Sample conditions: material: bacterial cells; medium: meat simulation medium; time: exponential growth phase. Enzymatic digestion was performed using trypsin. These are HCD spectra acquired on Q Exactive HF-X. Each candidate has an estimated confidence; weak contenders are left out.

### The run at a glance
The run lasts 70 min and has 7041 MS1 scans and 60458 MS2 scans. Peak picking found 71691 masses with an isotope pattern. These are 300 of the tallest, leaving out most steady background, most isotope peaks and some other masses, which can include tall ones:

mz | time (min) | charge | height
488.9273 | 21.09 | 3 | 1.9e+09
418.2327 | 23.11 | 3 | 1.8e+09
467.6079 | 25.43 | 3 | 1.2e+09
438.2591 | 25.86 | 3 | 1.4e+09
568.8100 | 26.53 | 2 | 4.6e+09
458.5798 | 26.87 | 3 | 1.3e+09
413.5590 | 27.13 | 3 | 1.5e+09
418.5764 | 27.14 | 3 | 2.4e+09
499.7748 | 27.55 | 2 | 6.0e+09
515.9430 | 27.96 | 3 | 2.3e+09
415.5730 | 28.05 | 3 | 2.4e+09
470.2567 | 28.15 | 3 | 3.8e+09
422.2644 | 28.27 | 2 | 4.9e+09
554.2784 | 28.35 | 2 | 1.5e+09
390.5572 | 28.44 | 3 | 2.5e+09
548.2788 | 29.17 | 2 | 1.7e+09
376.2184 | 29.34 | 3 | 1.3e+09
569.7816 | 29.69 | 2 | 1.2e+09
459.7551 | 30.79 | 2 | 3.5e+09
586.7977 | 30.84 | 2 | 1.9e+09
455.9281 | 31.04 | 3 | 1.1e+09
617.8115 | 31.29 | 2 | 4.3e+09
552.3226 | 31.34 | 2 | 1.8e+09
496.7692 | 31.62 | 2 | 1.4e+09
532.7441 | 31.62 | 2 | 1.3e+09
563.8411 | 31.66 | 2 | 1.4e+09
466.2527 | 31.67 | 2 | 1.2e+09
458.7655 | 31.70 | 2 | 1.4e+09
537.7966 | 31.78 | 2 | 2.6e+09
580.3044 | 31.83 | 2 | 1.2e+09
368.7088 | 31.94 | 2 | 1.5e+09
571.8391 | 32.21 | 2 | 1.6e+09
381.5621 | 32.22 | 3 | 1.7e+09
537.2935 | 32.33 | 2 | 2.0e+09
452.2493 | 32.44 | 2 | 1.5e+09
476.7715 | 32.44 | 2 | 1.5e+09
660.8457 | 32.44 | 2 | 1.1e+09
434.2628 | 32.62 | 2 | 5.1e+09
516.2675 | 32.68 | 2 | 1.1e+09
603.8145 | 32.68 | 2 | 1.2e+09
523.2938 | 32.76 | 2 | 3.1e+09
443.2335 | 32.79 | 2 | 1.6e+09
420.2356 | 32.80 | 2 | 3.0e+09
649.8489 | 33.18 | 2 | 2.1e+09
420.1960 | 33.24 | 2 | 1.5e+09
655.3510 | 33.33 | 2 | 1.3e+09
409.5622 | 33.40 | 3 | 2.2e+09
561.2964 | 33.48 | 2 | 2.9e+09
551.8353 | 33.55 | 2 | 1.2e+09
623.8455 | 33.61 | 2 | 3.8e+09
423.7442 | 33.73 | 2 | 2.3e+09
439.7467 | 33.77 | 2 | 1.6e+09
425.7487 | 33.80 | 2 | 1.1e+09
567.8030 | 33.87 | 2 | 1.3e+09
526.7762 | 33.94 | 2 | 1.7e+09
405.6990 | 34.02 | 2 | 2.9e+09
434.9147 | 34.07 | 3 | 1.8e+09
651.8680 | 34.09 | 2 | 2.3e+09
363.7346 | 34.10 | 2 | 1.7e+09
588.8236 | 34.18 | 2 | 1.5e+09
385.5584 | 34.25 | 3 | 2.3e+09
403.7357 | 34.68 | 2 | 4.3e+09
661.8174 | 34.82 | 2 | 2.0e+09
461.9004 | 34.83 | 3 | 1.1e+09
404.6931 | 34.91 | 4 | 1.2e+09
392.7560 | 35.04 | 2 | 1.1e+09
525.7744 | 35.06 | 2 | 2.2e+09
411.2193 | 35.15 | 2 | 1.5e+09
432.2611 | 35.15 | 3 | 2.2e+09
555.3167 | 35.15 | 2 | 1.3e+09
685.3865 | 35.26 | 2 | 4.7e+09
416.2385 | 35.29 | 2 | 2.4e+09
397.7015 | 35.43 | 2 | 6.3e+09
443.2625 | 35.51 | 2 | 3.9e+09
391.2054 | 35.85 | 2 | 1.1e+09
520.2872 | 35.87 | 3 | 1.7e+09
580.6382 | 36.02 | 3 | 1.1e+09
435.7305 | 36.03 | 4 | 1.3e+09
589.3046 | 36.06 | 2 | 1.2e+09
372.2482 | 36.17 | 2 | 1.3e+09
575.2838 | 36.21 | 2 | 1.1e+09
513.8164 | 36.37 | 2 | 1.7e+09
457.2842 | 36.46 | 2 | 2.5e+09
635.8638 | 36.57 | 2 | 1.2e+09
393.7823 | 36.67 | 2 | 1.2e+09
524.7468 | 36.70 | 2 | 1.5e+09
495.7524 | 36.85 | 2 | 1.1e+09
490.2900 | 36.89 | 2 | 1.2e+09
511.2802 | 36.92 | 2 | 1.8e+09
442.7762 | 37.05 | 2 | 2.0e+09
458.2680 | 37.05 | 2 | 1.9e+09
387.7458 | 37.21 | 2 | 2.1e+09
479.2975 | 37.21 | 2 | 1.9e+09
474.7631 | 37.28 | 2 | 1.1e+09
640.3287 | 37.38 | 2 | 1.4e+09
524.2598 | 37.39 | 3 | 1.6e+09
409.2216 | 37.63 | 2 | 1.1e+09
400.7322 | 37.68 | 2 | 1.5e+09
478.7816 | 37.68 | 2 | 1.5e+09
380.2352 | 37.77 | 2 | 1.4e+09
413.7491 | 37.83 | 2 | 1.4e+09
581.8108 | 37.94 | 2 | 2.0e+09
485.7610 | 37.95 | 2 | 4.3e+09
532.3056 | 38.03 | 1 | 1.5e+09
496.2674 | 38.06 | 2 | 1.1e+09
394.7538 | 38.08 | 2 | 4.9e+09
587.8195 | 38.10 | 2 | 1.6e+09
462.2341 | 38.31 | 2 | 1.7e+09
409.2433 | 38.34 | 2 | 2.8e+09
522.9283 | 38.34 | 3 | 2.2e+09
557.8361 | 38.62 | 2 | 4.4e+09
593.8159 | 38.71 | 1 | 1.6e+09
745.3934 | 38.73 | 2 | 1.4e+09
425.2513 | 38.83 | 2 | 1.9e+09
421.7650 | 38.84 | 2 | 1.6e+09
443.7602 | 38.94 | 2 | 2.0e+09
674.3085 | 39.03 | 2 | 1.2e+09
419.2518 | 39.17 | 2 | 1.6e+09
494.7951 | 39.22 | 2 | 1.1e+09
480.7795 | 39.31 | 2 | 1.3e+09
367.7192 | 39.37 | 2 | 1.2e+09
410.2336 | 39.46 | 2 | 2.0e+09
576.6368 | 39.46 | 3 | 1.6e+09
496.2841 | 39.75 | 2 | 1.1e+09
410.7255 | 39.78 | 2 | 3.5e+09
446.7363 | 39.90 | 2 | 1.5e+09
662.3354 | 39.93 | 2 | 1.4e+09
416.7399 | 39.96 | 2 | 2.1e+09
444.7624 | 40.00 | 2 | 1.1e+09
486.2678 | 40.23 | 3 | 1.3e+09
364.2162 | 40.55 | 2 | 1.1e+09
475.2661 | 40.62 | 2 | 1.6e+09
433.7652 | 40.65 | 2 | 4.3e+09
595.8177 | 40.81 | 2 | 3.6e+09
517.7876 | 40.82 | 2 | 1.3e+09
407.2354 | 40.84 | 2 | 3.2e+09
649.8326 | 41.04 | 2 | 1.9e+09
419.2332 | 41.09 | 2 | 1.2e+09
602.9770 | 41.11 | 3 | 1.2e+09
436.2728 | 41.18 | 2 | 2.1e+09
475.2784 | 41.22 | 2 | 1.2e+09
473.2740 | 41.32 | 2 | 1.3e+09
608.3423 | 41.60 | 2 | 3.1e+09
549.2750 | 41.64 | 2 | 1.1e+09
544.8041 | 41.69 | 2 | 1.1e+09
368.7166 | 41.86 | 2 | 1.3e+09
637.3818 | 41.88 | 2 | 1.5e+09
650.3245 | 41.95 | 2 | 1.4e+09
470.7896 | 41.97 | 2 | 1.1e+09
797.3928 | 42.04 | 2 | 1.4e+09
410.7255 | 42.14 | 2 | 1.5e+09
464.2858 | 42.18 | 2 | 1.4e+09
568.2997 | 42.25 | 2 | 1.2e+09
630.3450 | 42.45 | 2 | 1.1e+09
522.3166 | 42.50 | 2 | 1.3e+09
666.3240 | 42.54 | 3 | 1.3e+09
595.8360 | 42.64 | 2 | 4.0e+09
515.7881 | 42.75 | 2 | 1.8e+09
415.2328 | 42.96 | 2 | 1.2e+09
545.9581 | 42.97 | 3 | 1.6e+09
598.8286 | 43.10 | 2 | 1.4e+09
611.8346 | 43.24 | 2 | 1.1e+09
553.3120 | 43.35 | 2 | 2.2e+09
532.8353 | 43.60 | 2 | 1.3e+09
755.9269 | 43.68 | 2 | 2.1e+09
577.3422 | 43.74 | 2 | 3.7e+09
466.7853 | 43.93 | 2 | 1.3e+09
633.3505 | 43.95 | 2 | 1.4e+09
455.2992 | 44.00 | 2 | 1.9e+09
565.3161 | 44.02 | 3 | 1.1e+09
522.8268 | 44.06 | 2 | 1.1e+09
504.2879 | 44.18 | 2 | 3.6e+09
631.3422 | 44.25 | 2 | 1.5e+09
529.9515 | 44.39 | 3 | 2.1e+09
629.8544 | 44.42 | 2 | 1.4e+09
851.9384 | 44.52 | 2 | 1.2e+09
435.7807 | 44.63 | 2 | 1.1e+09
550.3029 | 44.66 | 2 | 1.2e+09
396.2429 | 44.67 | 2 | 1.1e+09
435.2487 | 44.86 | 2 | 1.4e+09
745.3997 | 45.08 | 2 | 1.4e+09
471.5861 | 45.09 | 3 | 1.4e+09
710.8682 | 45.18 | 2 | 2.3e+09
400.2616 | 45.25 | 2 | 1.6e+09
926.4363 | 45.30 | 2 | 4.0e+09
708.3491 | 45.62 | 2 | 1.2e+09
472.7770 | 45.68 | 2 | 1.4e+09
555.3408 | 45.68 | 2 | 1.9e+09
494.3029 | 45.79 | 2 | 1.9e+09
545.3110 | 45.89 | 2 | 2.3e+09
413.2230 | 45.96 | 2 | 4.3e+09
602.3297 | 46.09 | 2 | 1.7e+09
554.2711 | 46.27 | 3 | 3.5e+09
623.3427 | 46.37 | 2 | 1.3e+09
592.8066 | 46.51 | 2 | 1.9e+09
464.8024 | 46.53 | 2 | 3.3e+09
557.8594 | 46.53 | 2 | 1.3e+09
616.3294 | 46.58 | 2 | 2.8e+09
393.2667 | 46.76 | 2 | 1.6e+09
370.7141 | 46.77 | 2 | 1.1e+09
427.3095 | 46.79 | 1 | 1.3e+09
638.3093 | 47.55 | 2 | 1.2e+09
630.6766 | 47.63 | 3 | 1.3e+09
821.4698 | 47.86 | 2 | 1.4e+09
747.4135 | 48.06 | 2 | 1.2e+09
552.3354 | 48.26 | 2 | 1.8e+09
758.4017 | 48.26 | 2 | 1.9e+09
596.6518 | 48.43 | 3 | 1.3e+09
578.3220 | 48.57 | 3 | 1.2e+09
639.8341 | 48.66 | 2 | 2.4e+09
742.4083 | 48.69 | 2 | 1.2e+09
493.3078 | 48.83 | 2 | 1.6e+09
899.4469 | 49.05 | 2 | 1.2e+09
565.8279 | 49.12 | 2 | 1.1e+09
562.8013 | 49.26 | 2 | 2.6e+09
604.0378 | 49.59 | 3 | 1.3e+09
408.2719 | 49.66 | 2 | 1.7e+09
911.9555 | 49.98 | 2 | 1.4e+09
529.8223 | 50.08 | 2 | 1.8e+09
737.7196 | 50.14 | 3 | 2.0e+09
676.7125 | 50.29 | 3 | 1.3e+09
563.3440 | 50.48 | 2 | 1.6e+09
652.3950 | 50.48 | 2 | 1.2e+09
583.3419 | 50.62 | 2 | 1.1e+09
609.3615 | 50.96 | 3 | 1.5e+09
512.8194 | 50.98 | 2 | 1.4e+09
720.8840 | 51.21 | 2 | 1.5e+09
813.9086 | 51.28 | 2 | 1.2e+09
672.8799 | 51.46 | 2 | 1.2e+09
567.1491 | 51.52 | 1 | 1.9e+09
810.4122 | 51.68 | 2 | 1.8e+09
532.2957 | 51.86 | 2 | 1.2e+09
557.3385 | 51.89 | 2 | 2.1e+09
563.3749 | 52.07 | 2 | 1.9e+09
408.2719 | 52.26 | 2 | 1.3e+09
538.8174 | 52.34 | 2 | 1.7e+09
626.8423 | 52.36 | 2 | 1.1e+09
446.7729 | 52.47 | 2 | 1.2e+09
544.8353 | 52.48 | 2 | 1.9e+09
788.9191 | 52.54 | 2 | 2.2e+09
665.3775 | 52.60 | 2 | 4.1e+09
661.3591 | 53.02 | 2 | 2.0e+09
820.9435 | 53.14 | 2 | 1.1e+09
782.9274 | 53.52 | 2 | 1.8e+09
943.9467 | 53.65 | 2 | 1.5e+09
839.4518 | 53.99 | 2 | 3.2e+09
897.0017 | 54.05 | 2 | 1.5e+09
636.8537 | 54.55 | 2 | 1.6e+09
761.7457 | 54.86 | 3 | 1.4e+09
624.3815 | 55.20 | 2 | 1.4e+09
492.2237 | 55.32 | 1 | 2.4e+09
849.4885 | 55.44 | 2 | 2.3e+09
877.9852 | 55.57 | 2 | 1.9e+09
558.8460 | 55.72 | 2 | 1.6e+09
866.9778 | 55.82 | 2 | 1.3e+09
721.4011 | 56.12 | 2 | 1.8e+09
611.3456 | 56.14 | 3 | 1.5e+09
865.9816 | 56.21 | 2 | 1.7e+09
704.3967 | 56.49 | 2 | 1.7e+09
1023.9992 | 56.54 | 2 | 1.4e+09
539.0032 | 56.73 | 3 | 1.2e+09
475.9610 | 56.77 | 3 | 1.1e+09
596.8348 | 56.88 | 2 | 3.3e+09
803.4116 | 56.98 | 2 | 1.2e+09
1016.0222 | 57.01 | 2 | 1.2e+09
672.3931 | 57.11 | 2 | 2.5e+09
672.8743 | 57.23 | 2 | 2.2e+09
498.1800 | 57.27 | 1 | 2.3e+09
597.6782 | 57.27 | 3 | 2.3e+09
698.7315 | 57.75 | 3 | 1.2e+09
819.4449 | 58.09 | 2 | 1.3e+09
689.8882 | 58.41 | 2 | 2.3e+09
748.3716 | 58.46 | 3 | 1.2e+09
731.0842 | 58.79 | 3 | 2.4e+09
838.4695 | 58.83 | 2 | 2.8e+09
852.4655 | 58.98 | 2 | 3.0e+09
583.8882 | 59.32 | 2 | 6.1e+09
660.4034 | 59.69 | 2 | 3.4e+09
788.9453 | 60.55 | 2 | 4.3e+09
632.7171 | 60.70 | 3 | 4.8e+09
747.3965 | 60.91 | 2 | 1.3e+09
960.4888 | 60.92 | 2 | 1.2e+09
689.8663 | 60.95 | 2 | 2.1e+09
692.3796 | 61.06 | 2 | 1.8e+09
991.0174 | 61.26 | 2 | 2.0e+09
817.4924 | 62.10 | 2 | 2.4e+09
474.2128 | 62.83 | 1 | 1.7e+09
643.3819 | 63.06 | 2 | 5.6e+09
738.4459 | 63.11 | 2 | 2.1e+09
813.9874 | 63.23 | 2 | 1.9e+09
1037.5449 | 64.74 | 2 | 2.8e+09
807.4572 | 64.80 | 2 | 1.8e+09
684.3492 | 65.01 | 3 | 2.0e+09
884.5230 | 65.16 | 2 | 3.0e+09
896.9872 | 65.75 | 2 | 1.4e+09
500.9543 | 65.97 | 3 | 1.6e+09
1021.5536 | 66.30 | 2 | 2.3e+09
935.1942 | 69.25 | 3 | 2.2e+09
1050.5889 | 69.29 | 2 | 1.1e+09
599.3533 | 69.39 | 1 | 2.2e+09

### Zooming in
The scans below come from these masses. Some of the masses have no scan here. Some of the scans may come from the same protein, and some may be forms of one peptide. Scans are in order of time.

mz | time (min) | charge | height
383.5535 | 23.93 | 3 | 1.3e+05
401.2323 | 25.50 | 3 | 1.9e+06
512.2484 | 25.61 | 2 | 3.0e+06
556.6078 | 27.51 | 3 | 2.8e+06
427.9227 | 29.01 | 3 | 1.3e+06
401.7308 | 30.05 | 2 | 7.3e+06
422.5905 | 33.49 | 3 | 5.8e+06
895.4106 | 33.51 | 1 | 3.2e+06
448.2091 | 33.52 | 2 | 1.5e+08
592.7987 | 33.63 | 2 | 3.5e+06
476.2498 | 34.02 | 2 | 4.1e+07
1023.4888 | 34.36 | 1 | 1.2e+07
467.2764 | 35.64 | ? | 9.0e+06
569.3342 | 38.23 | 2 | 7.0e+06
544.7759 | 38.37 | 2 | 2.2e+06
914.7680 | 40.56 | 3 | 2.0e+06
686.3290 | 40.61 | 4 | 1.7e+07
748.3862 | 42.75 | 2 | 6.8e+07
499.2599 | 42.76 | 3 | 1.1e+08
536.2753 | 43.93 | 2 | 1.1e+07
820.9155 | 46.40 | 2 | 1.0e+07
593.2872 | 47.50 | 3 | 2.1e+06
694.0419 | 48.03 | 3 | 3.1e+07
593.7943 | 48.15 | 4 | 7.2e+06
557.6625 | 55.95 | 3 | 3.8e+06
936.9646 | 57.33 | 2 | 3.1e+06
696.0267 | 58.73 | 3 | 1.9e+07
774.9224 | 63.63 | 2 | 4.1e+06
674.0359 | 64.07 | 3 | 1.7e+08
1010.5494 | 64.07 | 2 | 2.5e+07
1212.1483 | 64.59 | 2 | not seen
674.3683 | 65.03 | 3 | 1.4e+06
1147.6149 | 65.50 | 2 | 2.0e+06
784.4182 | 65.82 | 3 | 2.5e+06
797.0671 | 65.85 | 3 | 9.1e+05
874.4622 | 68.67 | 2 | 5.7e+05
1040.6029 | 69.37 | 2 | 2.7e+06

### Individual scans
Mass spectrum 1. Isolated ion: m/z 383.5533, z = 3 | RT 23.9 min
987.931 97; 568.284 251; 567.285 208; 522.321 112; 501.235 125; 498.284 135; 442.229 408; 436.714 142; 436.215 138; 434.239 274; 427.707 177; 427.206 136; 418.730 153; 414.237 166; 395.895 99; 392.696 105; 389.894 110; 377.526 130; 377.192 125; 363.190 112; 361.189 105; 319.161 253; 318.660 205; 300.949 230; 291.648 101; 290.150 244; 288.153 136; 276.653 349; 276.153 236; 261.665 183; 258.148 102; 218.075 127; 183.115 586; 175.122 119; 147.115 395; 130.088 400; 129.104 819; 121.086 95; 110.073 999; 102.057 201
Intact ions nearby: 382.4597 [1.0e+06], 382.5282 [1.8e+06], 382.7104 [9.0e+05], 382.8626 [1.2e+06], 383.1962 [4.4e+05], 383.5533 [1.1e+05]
Annotated peaks: no ion series assigned
Sequence: unassigned

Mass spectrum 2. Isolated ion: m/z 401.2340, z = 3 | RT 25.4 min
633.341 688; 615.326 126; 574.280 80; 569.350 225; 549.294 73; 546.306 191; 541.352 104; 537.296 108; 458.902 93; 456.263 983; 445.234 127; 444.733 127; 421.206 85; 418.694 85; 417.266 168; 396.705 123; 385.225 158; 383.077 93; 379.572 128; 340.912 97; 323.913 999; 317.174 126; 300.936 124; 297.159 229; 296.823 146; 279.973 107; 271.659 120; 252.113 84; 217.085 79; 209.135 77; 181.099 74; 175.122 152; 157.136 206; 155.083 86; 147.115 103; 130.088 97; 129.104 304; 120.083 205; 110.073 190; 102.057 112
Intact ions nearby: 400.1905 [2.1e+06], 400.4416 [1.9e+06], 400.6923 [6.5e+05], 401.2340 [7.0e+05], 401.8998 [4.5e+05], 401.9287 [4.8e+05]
Annotated peaks:
102.057  immonium E
129.104  y1-H2O
130.088  y1-NH3
147.115  y1
209.135  y3^2+
317.174  y5^2+
385.225  b3
417.266  y3
456.263  b4
541.352  a5
546.306  y4
569.350  b5
615.326  y5-H2O
633.341  y5
Sequence: DRLAISENRK
Reliability: high

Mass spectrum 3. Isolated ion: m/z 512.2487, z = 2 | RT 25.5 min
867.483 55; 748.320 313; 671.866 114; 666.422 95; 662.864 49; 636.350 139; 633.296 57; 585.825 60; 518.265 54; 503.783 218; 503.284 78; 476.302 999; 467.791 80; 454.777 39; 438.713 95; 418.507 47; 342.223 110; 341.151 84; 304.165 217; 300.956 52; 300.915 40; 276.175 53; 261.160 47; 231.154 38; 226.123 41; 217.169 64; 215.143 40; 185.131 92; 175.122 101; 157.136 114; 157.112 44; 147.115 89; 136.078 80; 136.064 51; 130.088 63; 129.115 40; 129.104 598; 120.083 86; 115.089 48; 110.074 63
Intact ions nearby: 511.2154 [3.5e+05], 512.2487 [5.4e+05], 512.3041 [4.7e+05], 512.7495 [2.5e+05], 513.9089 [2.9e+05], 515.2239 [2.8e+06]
Annotated peaks:
120.083  immonium F
129.115  immonium R
157.112  y1-H2O
175.122  y1
276.175  b2
304.165  y2
438.713  y7^2+
518.265  y4
633.296  y5
748.320  y6
Sequence: FKDDVDER
Reliability: high

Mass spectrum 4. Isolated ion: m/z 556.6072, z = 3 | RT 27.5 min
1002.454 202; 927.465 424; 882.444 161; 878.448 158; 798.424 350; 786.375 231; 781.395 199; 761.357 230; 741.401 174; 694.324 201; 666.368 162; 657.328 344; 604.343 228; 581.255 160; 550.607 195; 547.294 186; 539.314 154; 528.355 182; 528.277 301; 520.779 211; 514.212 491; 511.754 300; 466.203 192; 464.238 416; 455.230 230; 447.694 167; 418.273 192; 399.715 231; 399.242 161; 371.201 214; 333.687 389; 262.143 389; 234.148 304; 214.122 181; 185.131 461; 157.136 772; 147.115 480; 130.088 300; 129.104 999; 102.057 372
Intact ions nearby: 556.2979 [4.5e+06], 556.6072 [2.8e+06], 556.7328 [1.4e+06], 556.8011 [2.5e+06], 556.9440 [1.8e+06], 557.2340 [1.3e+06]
Annotated peaks:
102.057  immonium E
129.104  y1-H2O
130.088  y1-NH3
147.115  y1
333.687  y5^2+
399.242  b3
550.607  parent-H2O^3+
657.328  b5
666.368  y5
761.357  b12^2+
781.395  y6
786.375  b6
882.444  y7
1002.454  b8
Sequence: RELEEETDYRAEK
Reliability: high
Likely also present: ALEGHADLASK/2 at m/z 556.30, with b2 185.131, y2 234.148, y4 418.273, y6 604.343, b7 694.324, y7 741.401, y8 798.424, b9 878.448, y9 927.465

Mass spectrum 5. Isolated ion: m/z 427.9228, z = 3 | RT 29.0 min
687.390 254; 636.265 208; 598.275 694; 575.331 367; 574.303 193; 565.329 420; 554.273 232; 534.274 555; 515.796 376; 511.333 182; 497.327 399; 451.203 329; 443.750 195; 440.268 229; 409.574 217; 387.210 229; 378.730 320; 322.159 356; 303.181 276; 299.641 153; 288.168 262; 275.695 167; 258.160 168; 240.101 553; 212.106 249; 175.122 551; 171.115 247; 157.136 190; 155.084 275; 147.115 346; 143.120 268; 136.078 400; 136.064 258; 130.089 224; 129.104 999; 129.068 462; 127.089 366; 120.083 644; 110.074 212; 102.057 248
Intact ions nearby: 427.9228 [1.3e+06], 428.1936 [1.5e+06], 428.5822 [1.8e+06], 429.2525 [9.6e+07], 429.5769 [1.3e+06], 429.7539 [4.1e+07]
Annotated peaks:
110.074  immonium H
130.089  y1-NH3
147.115  y1
288.168  y5^2+
575.331  y5
Sequence: KAHLVGTPAM(+15.99)IK
Reliability: low

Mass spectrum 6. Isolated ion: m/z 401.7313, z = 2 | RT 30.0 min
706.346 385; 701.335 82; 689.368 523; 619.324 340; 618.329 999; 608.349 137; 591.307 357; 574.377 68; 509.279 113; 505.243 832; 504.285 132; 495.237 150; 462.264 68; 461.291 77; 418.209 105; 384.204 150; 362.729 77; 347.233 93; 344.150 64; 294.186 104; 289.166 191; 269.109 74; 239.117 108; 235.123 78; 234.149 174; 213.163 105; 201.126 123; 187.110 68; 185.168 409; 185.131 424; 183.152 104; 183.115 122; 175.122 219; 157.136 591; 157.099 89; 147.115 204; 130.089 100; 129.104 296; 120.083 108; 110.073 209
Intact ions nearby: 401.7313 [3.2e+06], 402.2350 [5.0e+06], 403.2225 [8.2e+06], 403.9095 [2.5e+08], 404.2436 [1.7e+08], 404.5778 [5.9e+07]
Annotated peaks:
157.136  a2
175.122  y1
183.115  internal IS-H2O
185.131  b2
201.126  internal IS
289.166  y2
418.209  y3
505.243  y4
618.329  y5
689.368  y6
Sequence: LAISENR
Reliability: high

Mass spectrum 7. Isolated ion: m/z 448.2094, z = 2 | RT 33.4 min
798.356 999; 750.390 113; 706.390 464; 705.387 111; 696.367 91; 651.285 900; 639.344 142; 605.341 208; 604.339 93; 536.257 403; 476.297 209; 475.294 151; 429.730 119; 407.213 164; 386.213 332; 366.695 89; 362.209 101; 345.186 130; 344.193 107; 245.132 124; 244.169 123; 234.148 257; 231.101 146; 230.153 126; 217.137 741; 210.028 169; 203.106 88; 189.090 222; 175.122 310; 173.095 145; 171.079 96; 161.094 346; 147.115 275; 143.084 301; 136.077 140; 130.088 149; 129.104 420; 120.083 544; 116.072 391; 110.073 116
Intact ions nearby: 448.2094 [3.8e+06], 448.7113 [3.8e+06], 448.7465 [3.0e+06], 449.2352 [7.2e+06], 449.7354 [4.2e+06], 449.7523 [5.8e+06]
Annotated peaks:
120.083  immonium F
175.122  y1
203.106  internal ET-CO
217.137  a2
231.101  internal ET
245.132  b2
407.213  y3
536.257  y4
651.285  y5
798.356  y6
Sequence: PFDETMR
Reliability: high

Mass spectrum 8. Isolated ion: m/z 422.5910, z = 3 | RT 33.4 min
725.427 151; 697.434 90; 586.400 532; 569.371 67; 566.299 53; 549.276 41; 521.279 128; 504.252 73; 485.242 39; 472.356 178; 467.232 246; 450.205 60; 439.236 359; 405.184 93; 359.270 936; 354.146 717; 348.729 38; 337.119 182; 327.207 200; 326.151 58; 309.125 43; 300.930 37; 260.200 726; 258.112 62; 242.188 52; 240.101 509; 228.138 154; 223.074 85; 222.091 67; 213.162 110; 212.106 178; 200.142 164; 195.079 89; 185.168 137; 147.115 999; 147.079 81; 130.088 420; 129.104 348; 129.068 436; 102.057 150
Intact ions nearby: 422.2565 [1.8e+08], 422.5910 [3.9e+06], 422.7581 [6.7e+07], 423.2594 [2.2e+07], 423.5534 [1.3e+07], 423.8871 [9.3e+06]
Annotated peaks:
130.088  y1-NH3
147.115  y1
200.142  b2
242.188  y2-H2O
260.200  y2
Sequence: KAHLVGTPAMIK
Reliability: fairly high

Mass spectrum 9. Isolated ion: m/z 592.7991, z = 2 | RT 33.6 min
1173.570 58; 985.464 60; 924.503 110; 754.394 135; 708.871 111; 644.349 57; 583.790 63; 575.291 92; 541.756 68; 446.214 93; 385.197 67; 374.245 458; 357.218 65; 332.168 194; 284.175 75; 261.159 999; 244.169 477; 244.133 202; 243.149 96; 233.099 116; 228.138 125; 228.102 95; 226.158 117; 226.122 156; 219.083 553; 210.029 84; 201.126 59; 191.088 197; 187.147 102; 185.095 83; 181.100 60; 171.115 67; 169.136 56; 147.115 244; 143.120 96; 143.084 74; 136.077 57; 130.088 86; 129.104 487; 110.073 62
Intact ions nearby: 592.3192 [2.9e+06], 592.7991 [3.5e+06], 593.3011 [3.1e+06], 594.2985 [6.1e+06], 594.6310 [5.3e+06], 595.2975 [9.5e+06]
Annotated peaks:
110.073  immonium H
130.088  y1-NH3
147.115  y1
233.099  a2
284.175  y2
583.790  parent-H2O^2+
754.394  y6
924.503  y8
Sequence: EMGINNIEHK
Reliability: fairly high

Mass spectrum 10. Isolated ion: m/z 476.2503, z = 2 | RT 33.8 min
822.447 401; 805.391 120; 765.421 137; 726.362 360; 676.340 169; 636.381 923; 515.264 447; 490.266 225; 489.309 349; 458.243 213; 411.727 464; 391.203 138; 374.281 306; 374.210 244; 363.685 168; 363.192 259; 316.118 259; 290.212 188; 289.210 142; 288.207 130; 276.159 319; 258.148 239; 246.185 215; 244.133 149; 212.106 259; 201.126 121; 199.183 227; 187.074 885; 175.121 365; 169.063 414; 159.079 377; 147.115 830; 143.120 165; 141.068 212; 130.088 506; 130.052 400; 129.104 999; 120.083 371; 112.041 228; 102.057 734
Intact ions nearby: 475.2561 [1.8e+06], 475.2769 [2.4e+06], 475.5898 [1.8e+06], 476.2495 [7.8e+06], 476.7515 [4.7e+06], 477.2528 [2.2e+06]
Annotated peaks:
102.057  a1
120.083  immonium F
129.104  y1-H2O
130.052  b1
130.088  y1-NH3
147.115  y1
159.079  a2
169.063  b2-H2O
187.074  b2
244.133  internal DK
246.185  y2
316.118  b3
374.210  y6-H2O^2+
374.281  y3
391.203  internal FDK
411.727  y7^2+
489.309  y4
636.381  y5
765.421  y6
805.391  b7
822.447  y7
Sequence: (+42.01)-SGEFDKVK
Reliability: high

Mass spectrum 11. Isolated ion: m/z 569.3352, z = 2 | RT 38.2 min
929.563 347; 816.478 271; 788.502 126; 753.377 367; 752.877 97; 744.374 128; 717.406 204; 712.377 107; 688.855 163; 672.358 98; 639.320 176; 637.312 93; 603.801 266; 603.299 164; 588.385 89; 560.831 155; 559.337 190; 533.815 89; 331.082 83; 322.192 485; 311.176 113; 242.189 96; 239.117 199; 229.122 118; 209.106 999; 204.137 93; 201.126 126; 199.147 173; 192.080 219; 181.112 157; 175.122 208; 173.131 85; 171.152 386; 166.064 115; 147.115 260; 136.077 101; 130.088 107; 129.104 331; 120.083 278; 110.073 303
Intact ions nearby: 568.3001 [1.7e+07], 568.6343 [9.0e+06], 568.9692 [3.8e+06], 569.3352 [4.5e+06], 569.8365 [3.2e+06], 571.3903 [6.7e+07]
Annotated peaks:
110.073  immonium H
129.104  y1-H2O
130.088  y1-NH3
147.115  y1
181.112  a2
209.106  b2
242.189  y2-H2O
322.192  b3
533.815  y10^2+
559.337  y5
717.406  y7
816.478  y8
929.563  y9
Sequence: AHLVGTPAMIK
Reliability: high

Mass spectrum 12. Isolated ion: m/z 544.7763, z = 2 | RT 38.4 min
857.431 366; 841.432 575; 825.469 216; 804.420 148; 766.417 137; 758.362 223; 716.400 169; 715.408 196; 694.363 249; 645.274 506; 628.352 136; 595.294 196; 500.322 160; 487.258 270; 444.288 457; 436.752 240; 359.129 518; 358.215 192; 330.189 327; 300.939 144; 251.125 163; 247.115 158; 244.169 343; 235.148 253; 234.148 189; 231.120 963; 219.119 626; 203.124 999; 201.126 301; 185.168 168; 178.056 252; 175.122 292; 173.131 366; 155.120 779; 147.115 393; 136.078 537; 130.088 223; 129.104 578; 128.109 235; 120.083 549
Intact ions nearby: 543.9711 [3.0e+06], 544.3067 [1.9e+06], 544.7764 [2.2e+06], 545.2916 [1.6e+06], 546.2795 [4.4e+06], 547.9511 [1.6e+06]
Annotated peaks:
120.083  immonium F
136.078  immonium Y
175.122  y1
219.119  a2
247.115  b2
330.189  b3-CH4SO
595.294  y4
694.363  y5
841.432  y6
Sequence: M(+15.99)VFVEQYR picked at isotope +1
Reliability: medium

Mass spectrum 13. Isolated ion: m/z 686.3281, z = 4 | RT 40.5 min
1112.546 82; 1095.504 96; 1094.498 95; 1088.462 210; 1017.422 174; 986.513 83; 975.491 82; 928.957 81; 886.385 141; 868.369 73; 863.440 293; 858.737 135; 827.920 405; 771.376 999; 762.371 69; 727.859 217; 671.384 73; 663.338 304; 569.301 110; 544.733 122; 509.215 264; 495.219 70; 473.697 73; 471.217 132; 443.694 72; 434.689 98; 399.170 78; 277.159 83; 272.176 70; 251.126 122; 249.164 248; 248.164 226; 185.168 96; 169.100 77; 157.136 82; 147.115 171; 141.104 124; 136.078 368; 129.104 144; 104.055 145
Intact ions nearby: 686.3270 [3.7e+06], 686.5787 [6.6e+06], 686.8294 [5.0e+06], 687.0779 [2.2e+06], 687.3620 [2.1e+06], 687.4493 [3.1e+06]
Annotated peaks:
104.055  immonium M
129.104  y1-H2O
136.078  immonium Y
141.104  a2
147.115  y1
169.100  b2
248.164  y2
434.689  b9-H2O^2+
443.694  b9^2+
509.215  b10^2+
544.733  b11^2+
569.301  y5
663.338  y12^2+
727.859  y13^2+
762.371  y14-H2O^2+
771.376  y14^2+
827.920  y15^2+
858.737  y24^3+
863.440  y16^2+
868.369  b9-H2O
886.385  b9
928.957  y17^2+
1017.422  b10
1088.462  b11
1112.546  y10
Sequence: APGGDHYSTMALSEGRPPAYDSAYTK
Reliability: fairly high

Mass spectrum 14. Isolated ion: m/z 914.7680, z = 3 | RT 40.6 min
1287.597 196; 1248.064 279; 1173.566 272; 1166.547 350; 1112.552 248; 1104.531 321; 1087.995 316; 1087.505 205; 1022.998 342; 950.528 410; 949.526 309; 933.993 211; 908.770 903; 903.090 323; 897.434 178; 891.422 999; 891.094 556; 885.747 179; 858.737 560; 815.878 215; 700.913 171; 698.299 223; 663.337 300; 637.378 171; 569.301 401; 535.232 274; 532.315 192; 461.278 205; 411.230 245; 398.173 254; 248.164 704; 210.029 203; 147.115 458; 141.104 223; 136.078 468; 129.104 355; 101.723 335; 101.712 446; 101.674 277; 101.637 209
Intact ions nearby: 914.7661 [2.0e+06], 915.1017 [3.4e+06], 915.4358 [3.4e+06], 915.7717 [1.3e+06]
The same neutral mass as scan 13, at another charge and at about the same time. The peaks in common include that scan's y1, y2, y5, y10, y12^2+ and y24^3+.
Annotated peaks:
129.104  y1-H2O
136.078  immonium Y
141.104  a2
147.115  y1
248.164  y2
398.173  b5
411.230  y3
535.232  b6
569.301  y5
663.337  y12^2+
698.299  b7
815.878  b16^2+
858.737  y24^3+
908.770  parent-H2O^3+
1022.998  y19^2+
1087.505  b21^2+
1104.531  y20^2+
1112.552  y10
1166.547  b23^2+
1248.064  b24^2+
1287.597  y24^2+
Sequence: APGGDHYSTMALSEGRPPAYDSAYTK
Reliability: fairly high

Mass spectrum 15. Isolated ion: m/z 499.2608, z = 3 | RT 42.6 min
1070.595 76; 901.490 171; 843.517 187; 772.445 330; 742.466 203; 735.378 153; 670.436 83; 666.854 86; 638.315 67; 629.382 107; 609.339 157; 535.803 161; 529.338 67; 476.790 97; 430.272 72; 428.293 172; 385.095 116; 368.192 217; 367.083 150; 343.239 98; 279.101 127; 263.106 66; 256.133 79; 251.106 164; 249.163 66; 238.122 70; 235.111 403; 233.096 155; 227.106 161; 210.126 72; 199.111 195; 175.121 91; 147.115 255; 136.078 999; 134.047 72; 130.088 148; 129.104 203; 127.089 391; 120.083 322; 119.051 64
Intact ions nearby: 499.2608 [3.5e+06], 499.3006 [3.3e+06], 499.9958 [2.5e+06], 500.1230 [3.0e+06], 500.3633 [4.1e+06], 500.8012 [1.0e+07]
Annotated peaks:
120.083  immonium F
129.104  y1-H2O
130.088  y1-NH3
136.078  immonium Y
147.115  y1
235.111  internal DF-CO
251.106  a2
263.106  internal DF
279.101  b2
428.293  y4
535.803  y10^2+
609.339  y11^2+
666.854  y12^2+
670.436  y6
1070.595  y10
Sequence: YDFGDDLNKPAIK
Reliability: high

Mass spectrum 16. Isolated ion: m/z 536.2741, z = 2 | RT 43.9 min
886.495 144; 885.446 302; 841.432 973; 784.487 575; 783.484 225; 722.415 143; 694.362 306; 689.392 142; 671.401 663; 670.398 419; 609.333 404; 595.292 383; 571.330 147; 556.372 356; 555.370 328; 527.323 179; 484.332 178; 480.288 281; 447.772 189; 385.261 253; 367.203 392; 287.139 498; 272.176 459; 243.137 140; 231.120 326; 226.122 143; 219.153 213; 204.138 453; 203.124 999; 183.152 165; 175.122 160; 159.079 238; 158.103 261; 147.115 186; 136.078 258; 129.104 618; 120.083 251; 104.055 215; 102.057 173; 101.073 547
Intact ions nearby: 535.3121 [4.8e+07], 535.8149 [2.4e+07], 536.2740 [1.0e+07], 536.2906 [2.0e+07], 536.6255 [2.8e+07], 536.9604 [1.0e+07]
Annotated peaks:
101.073  immonium Q
102.057  immonium E
104.055  immonium M
120.083  immonium F
136.078  immonium Y
175.122  y1
203.124  a2
231.120  b2
595.292  y4
694.362  y5
841.432  y6
Sequence: MVFVEQYR
Reliability: high
Likely also present: TGQLDAVIPR/2 at m/z 535.31, with b2 159.079, y2 272.176, b3 287.139, y3 385.261, y4 484.332, y5 555.370, y6 670.398, y7 783.484

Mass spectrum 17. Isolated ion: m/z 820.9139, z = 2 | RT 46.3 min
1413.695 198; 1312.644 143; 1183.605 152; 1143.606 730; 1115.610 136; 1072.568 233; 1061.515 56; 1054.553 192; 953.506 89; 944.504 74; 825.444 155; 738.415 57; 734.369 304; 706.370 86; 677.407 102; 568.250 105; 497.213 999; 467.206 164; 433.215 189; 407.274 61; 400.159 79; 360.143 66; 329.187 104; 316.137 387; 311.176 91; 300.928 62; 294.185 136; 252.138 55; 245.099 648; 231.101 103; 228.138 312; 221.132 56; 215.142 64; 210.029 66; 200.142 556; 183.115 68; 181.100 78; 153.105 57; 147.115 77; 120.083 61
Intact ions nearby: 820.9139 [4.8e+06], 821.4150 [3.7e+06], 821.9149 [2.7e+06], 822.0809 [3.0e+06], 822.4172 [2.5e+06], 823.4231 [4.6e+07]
Annotated peaks:
120.083  immonium F
147.115  y1
200.142  a2
228.138  b2
294.185  y2
311.176  b3-H2O
329.187  b3
360.143  internal TEE
407.274  y3
738.415  y6
825.444  y7
953.506  y8
1054.553  y9
1183.605  y10
1312.644  y11
1413.695  y12
Sequence: NLTEETQSTTEIFK
Reliability: high

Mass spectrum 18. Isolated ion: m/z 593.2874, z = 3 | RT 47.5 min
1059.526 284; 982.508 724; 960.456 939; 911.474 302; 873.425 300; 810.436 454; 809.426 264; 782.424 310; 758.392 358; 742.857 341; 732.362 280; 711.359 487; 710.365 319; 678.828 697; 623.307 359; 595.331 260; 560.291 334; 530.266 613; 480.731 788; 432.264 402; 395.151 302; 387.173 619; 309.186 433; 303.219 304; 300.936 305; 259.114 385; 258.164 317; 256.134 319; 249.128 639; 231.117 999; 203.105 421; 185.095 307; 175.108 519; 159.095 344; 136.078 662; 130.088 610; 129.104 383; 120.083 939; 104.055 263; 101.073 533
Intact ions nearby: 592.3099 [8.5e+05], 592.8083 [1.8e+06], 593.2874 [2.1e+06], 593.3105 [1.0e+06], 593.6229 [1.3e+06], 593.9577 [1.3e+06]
Annotated peaks:
101.073  immonium Q
120.083  immonium F
136.078  immonium Y
159.095  immonium W
249.128  a2
259.114  b2-H2O
303.219  y2
387.173  b3-H2O
432.264  y3
480.731  y7^2+
530.266  y8^2+
595.331  y4
623.307  y9^2+
678.828  y10-NH3^2+
742.857  y11-NH3^2+
758.392  y5
873.425  y6
960.456  y7
1059.526  y8
Sequence: EFQQWVSDYYEKR
Reliability: high

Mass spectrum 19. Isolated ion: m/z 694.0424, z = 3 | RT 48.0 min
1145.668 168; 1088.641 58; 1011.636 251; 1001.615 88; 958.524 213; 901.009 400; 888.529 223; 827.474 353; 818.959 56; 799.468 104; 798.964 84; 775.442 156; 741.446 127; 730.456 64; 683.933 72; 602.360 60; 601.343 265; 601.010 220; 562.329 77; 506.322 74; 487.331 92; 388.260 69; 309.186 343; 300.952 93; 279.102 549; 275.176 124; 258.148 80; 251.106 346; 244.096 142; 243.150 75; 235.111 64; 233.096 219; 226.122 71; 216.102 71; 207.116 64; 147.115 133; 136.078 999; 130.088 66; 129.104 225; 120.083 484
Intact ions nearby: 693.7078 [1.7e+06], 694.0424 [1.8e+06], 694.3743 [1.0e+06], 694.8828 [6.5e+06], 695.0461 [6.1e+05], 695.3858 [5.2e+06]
Annotated peaks:
120.083  immonium F
129.104  y1-H2O
130.088  y1-NH3
136.078  immonium Y
147.115  y1
243.150  internal NK
251.106  a2
258.148  y2-NH3
275.176  y2
279.102  b2
388.260  y3
487.331  y4
506.322  y9^2+
601.010  y16^3+
601.343  y16^3+ M+1
602.360  y5
683.933  y12^2+
730.456  y6
741.446  y13^2+
798.964  y14^2+
799.468  y14^2+ M+1
818.959  y15-NH3^2+
827.474  y15^2+
901.009  y16^2+
958.524  y17^2+
1011.636  y9
Sequence: YDFGDDLNKPAIKDVLQK picked at isotope +1
Reliability: high

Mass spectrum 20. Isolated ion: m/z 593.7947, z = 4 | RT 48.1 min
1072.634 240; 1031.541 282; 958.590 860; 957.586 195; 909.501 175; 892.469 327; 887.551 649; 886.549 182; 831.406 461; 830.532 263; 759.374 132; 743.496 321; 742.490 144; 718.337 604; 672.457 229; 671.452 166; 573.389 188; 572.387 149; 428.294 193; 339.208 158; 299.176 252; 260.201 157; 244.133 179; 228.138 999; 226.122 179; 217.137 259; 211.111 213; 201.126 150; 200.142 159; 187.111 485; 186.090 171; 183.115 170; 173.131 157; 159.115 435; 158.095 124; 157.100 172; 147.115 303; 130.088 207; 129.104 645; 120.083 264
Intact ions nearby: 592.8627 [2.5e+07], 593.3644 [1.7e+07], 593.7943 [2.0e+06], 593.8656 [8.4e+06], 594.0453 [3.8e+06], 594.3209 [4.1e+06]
Annotated peaks:
120.083  immonium F
130.088  y1-NH3
147.115  y1
217.137  a2
260.201  y2
428.294  y4
Sequence: PFDETMRYDFGDDLNKPAIK
Reliability: low

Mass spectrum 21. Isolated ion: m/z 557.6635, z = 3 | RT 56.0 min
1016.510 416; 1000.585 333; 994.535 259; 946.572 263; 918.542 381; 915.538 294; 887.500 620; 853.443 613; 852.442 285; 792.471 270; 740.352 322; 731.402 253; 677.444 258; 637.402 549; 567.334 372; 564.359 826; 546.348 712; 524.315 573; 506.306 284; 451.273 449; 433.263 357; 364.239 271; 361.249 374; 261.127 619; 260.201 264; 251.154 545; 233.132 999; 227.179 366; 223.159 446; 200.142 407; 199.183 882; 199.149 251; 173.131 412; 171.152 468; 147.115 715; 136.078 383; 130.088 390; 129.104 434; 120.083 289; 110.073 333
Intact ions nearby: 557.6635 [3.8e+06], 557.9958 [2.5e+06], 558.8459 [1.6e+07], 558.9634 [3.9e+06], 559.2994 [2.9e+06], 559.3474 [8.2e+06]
Annotated peaks:
110.073  immonium H
129.104  y1-H2O
130.088  y1-NH3
136.078  immonium Y
147.115  y1
199.183  internal II-CO
223.159  a2
227.179  internal II
251.154  b2
260.201  y2
361.249  y3
364.239  b3
433.263  b4-H2O
451.273  b4
506.306  y4-H2O
524.315  y4
546.348  b5-H2O
564.359  b5
637.402  y5
677.444  b6
792.471  b7
994.535  y8
Sequence: HIISLLDNQLYTIK
Reliability: high

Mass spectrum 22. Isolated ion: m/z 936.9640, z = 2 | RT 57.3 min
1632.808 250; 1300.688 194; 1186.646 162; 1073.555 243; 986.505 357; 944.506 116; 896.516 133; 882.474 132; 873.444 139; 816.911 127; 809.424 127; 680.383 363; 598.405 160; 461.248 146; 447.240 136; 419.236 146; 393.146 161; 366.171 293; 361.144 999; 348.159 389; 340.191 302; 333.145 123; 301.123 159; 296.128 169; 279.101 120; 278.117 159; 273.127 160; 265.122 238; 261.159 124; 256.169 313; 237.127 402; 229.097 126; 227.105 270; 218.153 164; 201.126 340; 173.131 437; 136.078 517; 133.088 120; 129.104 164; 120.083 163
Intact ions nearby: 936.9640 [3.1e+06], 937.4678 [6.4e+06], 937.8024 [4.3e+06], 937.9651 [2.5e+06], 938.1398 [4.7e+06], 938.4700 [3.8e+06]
Annotated peaks:
120.083  immonium F
136.078  immonium Y
173.131  a2
201.126  b2
278.117  y2-H2O
279.101  y2-NH3
296.128  y2
393.146  y3-NH3
419.236  b4
944.506  b8
1073.555  b9
1186.646  b10
1300.688  b11
Sequence: TVFAIQHFELNYNNY
Reliability: high

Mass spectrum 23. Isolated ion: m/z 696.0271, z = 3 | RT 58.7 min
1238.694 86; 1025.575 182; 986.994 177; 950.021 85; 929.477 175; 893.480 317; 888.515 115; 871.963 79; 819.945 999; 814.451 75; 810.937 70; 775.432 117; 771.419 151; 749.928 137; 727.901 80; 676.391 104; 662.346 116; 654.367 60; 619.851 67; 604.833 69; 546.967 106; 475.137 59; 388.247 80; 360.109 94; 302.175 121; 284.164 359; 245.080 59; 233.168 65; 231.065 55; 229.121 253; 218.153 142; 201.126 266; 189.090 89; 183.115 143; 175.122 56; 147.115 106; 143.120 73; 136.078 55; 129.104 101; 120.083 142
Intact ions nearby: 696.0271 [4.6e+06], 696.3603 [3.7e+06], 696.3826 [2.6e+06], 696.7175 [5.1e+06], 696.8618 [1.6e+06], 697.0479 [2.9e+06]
Annotated peaks:
120.083  immonium F
129.104  y1-H2O
147.115  y1
201.126  a2
218.153  y2
229.121  b2
231.065  internal DD
245.080  internal DE
360.109  internal DDE
475.137  internal DDDE
619.851  y11^2+
662.346  y6
676.391  y12^2+
749.928  y13^2+
775.432  y7
814.451  y14^2+
871.963  y15^2+
888.515  y8
929.477  y16^2+
986.994  y17^2+
1025.575  y9
1238.694  y11
Sequence: LDDDEFLNVHLLSLDEAK
Reliability: high

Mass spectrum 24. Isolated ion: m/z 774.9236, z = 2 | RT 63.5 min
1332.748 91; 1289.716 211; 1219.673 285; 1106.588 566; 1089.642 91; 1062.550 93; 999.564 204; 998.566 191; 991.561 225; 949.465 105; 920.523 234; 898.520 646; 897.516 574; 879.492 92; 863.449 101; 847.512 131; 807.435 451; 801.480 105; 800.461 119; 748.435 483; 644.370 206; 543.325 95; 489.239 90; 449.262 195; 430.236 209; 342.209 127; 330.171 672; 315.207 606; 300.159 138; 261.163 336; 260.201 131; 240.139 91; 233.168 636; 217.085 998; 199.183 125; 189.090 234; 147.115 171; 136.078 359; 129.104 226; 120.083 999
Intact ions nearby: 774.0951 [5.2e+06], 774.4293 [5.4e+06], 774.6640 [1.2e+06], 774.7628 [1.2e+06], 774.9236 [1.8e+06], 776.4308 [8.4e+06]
Annotated peaks:
129.104  y1-H2O
136.078  immonium Y
147.115  y1
189.090  a2
217.085  b2
300.159  internal LDA
315.207  y3
330.171  b3
342.209  internal LLD
430.236  y4
543.325  y5
644.370  y6
807.435  y7
920.523  y8
991.561  y9
1106.588  y10
1219.673  y11
Sequence: SELLDALYTLDPAK
Reliability: high

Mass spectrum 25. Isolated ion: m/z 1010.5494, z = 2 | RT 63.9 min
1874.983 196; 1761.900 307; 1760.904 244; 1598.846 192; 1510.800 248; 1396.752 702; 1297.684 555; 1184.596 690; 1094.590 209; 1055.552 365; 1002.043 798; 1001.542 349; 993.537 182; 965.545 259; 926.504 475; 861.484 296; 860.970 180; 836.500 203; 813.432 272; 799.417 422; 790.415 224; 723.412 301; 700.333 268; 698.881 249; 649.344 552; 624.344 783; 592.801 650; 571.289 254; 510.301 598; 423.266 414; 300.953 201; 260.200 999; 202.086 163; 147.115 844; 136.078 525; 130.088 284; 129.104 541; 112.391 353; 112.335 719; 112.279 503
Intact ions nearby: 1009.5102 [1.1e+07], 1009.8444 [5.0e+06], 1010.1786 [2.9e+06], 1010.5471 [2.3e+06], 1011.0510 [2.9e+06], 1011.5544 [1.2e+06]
Annotated peaks:
129.104  y1-H2O
130.088  y1-NH3
136.078  immonium Y
147.115  y1
202.086  internal NS
260.200  y2
423.266  y3
510.301  y4
571.289  b5
592.801  b10^2+
624.344  y5
649.344  b11^2+
698.881  b12^2+
700.333  b6
723.412  y6
790.415  b14-H2O^2+
799.417  b14^2+
836.500  y7
860.970  y14^2+
926.504  b8
965.545  y8
1001.542  parent-H2O^2+
1002.043  parent-NH3^2+
1055.552  b9
1094.590  y9
1184.596  b10
1297.684  b11
1396.752  b12
1510.800  b13
1760.904  b15
1761.900  b15 M+1
Sequence: GLERDEIIEELVNSYLK
Reliability: high

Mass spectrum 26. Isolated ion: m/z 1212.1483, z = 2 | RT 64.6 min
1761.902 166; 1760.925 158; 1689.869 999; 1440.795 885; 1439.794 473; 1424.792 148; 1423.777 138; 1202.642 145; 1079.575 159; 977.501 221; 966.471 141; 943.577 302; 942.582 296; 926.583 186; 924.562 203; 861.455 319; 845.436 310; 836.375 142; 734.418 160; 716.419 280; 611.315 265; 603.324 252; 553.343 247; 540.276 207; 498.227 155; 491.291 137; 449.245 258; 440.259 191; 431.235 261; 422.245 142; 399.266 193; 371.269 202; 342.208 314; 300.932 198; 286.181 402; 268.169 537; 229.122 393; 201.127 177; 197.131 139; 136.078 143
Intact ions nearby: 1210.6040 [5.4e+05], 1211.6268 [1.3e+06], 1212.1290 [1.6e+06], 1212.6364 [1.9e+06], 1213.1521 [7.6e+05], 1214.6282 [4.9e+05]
Annotated peaks:
136.078  immonium Y
197.131  b2-H2O
268.169  b3-H2O
286.181  b3
342.208  internal EVI
371.269  a4
399.266  b4
449.245  internal TALY
611.315  y5
716.419  b7-H2O
734.418  b7
845.436  y15^2+
861.455  y7
1079.575  b20-H2O^2+
1202.642  y10
1689.869  y15
1760.925  y16
Sequence: LTALYTAPGFADEVIHIYEATK
Reliability: fairly high

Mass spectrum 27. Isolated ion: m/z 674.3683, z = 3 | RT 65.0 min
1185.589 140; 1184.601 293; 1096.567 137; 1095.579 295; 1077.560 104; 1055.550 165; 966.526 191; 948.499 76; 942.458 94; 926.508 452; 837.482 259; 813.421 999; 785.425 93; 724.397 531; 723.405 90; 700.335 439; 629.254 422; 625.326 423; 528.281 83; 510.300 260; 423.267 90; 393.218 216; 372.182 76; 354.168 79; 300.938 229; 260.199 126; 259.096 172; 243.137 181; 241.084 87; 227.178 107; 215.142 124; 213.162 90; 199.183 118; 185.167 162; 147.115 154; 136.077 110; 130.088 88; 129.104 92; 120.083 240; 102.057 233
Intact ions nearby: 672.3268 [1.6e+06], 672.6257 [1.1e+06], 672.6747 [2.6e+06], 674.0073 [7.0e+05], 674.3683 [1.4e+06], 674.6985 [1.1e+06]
Compared with scan 25, this peptide measures about 1.00 Da heavier. Recurring here: scan 25's b6, b8, b9, b10, y1, y2, y3 and y4. Moved by the same mass: that scan's y6 to 724.397, y7 to 837.482, y8 to 966.526, y9 to 1095.579.
Annotated peaks:
102.057  immonium E
129.104  y1-H2O
130.088  y1-NH3
136.077  immonium Y
147.115  y1
185.167  internal LV-CO
199.183  internal II-CO
213.162  internal LV
215.142  internal LE-CO
227.178  internal II
241.084  internal EE-H2O
243.137  internal LE
259.096  internal EE
260.199  y2
354.168  internal IEE-H2O
372.182  internal IEE
423.267  y3
510.300  y4
528.281  b9^2+
625.326  y5
700.335  b6
724.397  y6
785.425  a7
813.421  b7
837.482  y7
926.508  b8
966.526  y8
1055.550  b9
1077.560  y9-H2O
1095.579  y9
1184.601  b10
Sequence: GLERDEIIEELVN(+0.98)SYLK
Reliability: fairly high

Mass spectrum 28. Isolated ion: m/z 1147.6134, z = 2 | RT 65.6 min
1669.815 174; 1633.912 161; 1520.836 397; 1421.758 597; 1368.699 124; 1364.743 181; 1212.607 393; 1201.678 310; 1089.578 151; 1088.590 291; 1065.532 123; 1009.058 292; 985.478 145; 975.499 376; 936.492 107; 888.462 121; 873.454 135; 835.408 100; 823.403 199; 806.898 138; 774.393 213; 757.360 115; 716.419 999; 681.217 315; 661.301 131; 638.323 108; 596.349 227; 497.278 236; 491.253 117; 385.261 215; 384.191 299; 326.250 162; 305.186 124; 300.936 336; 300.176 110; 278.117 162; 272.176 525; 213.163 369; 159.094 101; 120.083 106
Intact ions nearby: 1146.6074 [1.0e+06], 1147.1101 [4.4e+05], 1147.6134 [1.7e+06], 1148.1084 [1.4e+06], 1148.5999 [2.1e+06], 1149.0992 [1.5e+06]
Annotated peaks:
213.163  internal IV
272.176  y2
278.117  b2
384.191  internal PTGQ
385.261  y3
497.278  internal PTGQI
596.349  internal PTGQIV
661.301  b6
716.419  y6
757.360  b7-NH3
774.393  b7
873.454  b8
888.462  y8
975.499  y9
1009.058  y19^2+
1088.590  y10
1201.678  y11
1364.743  y12
1421.758  y13
1520.836  y14
1633.912  y15
Sequence: YNPTGQIVGYLLSGDPAYIPR
Reliability: high

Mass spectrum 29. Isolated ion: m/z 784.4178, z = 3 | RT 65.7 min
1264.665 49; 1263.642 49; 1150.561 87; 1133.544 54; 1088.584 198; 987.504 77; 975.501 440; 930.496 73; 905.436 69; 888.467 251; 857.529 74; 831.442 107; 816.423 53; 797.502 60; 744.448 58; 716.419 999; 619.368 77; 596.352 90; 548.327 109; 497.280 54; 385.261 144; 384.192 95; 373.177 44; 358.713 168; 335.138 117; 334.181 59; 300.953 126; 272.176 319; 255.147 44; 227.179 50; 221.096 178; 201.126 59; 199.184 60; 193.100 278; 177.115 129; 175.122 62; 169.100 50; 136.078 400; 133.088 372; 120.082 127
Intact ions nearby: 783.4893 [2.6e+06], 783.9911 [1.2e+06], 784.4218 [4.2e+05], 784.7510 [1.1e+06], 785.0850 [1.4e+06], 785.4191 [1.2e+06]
Compared with scan 28, this peptide measures about 57.02 Da heavier. The peaks in common include that scan's y2, y3, y6, y8, y9 and y10. Shifted by that mass: that scan's b2 to 335.138 (b3 here).
Annotated peaks:
136.078  immonium Y
169.100  internal PA
175.122  y1
193.100  a2
199.184  internal LL-CO
201.126  internal LS
221.096  b2
227.179  internal LL
255.147  y2-NH3
272.176  y2
334.181  internal GYL
335.138  b3
358.713  y6^2+
373.177  internal LSGD
384.192  internal PTGQ
385.261  y3
497.280  internal PTGQI
548.327  y4
596.352  internal PTGQIV
619.368  y5
716.419  y6
831.442  y7
888.467  y8
975.501  y9
987.504  b10
1088.584  y10
1133.544  b11-NH3
1150.561  b11
1263.642  b12
Sequence: GYNPTGQIVGYLLSGDPAYIPR
Reliability: high

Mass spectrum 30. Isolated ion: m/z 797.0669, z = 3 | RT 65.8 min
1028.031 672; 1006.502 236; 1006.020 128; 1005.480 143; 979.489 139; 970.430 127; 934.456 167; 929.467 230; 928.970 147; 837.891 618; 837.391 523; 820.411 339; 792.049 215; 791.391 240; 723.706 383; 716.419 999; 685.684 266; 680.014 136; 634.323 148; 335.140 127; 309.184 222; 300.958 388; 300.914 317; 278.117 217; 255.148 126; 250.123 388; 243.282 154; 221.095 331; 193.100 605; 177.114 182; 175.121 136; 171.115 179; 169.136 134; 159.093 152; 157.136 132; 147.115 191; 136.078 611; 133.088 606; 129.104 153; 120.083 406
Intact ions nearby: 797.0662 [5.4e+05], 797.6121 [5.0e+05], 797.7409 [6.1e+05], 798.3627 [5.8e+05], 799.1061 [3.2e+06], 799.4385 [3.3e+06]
Annotated peaks:
136.078  immonium Y
175.121  y1
193.100  a2
221.095  b2
255.148  y2-NH3
335.140  b3
685.684  y19^3+
716.419  y6
723.706  y20^3+
791.391  parent-NH3^3+
928.970  y17^2+
929.467  y17^2+ M+1
979.489  y18^2+
1028.031  y19^2+
Sequence: GYNPTGQIVGYLLSGDPAYIPR and a calcium ion in place of two protons (+37.947 Da), position not fixed by the fragments
Reliability: low

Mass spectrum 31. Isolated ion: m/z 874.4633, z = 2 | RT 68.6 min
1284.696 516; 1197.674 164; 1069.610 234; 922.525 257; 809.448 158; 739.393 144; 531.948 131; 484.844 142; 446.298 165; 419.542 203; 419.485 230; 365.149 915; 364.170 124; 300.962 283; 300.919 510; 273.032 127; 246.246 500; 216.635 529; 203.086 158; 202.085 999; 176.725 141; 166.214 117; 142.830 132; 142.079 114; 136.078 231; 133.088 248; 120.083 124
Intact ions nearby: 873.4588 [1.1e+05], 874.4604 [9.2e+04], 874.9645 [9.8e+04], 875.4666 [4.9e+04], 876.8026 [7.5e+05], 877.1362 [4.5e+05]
Annotated peaks:
120.083  immonium F
136.078  immonium Y
202.085  b2
203.086  b2 M+1
365.149  b3
446.298  y4
809.448  y7
922.525  y8
1069.610  y9
1197.674  y10
1284.696  y11
Sequence: SNYVSQFIESFSVLK
Reliability: high

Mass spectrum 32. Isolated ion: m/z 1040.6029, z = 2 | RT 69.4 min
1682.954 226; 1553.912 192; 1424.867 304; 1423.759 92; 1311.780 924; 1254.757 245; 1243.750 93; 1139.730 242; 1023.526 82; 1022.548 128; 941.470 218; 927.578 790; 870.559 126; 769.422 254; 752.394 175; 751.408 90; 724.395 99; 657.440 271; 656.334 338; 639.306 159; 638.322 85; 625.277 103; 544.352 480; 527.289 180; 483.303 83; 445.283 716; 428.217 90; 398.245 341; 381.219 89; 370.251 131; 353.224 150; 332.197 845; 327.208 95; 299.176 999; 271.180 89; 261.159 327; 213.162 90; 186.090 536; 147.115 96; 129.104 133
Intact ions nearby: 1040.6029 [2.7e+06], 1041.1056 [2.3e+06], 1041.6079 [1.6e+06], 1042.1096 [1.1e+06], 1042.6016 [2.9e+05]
Annotated peaks:
129.104  y1-H2O
147.115  y1
186.090  b2
213.162  internal LV
261.159  y2
271.180  a3
299.176  b3
327.208  internal NLV
332.197  y3
370.251  a4
381.219  b4-NH3
398.245  b4
445.283  y4
527.289  b5
544.352  y5
638.322  b6-H2O
639.306  b6-NH3
656.334  b6
657.440  y6
751.408  b7-H2O
752.394  b7-NH3
769.422  b7
870.559  y8
927.578  y9
941.470  b9
1139.730  y11
1254.757  y12
1311.780  y13
1423.759  b14
1424.867  y14
1553.912  y15
1682.954  y16
Sequence: ANLVEELGDVLGNVIVIANK
Reliability: high

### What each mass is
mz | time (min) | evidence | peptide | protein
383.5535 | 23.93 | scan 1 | unlabelled | -
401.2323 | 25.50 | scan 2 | DRLAISENRK | Putative luciferase-like monooxygenase (A0A2X0Q3B7)
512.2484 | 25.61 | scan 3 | FKDDVDER | dptF
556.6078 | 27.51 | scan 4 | RELEEETDYRAEK | NUDIX hydrolase (A0A1D2LV74)
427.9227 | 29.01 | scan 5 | KAHLVGTPAM(+15.99)IK (uncertain) | Putative luciferase-like monooxygenase (A0A2X0Q3B7), if the peptide is right
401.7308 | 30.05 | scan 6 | LAISENR | Putative luciferase-like monooxygenase (A0A2X0Q3B7)
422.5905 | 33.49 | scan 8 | KAHLVGTPAMIK | Putative luciferase-like monooxygenase (A0A2X0Q3B7)
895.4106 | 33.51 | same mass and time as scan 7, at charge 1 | PFDETMR | yrzL
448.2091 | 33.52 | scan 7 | PFDETMR | yrzL
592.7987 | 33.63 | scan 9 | EMGINNIEHK | dptF
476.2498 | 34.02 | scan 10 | (+42.01)-SGEFDKVK | csbD
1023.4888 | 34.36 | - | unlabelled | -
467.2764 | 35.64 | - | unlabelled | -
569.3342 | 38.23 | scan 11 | AHLVGTPAMIK | Putative luciferase-like monooxygenase (A0A2X0Q3B7)
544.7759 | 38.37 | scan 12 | M(+15.99)VFVEQYR picked at isotope +1 (uncertain) | NUDIX hydrolase (A0A1D2LV74), if the peptide is right
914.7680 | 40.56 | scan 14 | APGGDHYSTMALSEGRPPAYDSAYTK | Putative luciferase-like monooxygenase (A0A2X0Q3B7)
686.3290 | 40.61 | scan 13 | APGGDHYSTMALSEGRPPAYDSAYTK | Putative luciferase-like monooxygenase (A0A2X0Q3B7)
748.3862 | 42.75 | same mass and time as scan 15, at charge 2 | YDFGDDLNKPAIK | yrzL
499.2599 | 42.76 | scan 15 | YDFGDDLNKPAIK | yrzL
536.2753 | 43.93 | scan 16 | MVFVEQYR | NUDIX hydrolase (A0A1D2LV74)
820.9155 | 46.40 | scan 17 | NLTEETQSTTEIFK | NUDIX hydrolase (A0A1D2LV74)
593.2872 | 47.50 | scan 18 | EFQQWVSDYYEKR | yvdC
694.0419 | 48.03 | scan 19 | YDFGDDLNKPAIKDVLQK picked at isotope +1 | yrzL
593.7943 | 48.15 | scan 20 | PFDETMRYDFGDDLNKPAIK (only a guess) | yrzL, if the peptide is right
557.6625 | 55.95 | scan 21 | HIISLLDNQLYTIK | dptF
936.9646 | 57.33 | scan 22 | TVFAIQHFELNYNNY | NUDIX hydrolase (A0A1D2LV74)
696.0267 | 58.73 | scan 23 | LDDDEFLNVHLLSLDEAK | NUDIX hydrolase (A0A1D2LV74)
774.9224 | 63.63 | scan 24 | SELLDALYTLDPAK | dptF
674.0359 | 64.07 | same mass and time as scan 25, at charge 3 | GLERDEIIEELVNSYLK | yrzL
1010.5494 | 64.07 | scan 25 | GLERDEIIEELVNSYLK | yrzL
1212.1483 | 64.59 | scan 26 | LTALYTAPGFADEVIHIYEATK | NUDIX hydrolase (A0A1D2LV74)
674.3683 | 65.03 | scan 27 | GLERDEIIEELVN(+0.98)SYLK | yrzL
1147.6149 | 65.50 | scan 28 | YNPTGQIVGYLLSGDPAYIPR | yrzL
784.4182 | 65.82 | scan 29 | GYNPTGQIVGYLLSGDPAYIPR | yrzL
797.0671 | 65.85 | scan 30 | GYNPTGQIVGYLLSGDPAYIPR with a calcium ion in place of two protons (+37.947 Da); the site is not settled (only a guess) | yrzL, if the peptide is right
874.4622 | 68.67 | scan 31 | SNYVSQFIESFSVLK | dptF
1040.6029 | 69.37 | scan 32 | ANLVEELGDVLGNVIVIANK | yvdC

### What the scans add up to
- Scans 2, 6, 8, 11, 13 and 14: 5 peptides of Putative luciferase-like monooxygenase (BTBSAS_50125, A0A2X0Q3B7). These scans cover residues 108-133 and 271-291 of its 332 residues. Scan 5 may belong here too.
- Scans 3, 9, 21, 24 and 31: 5 peptides of DNA phosphorothioation-dependent restriction protein DptF (dptF, A0A1D2LKS2). These scans cover residues 2-16, 118-125, 182-195, 229-238 and 304-317 of its 567 residues.
- Scans 4, 16, 17, 22, 23 and 26: 6 peptides of NUDIX hydrolase (CNY62_09705, A0A1D2LV74). These scans cover residues 3-16, 57-64, 92-104, 108-129, 139-156 and 169-183 of its 183 residues. Scan 12 may belong here too.
- Scans 7, 15, 19, 25, 27, 28 and 29: 6 peptides of UPF0297 protein BTBSAS_110044 (yrzL, A0A2X0QDE3). These scans cover residues 4-28, 37-58 and 68-84 of its 90 residues. Scans 20 and 30 may belong here too.
- Scans 18 and 32: 2 peptides of Putative pyrophosphohydrolase (yvdC, A0A1D2KGV2). These scans cover residues 5-17 and 64-83 of its 107 residues.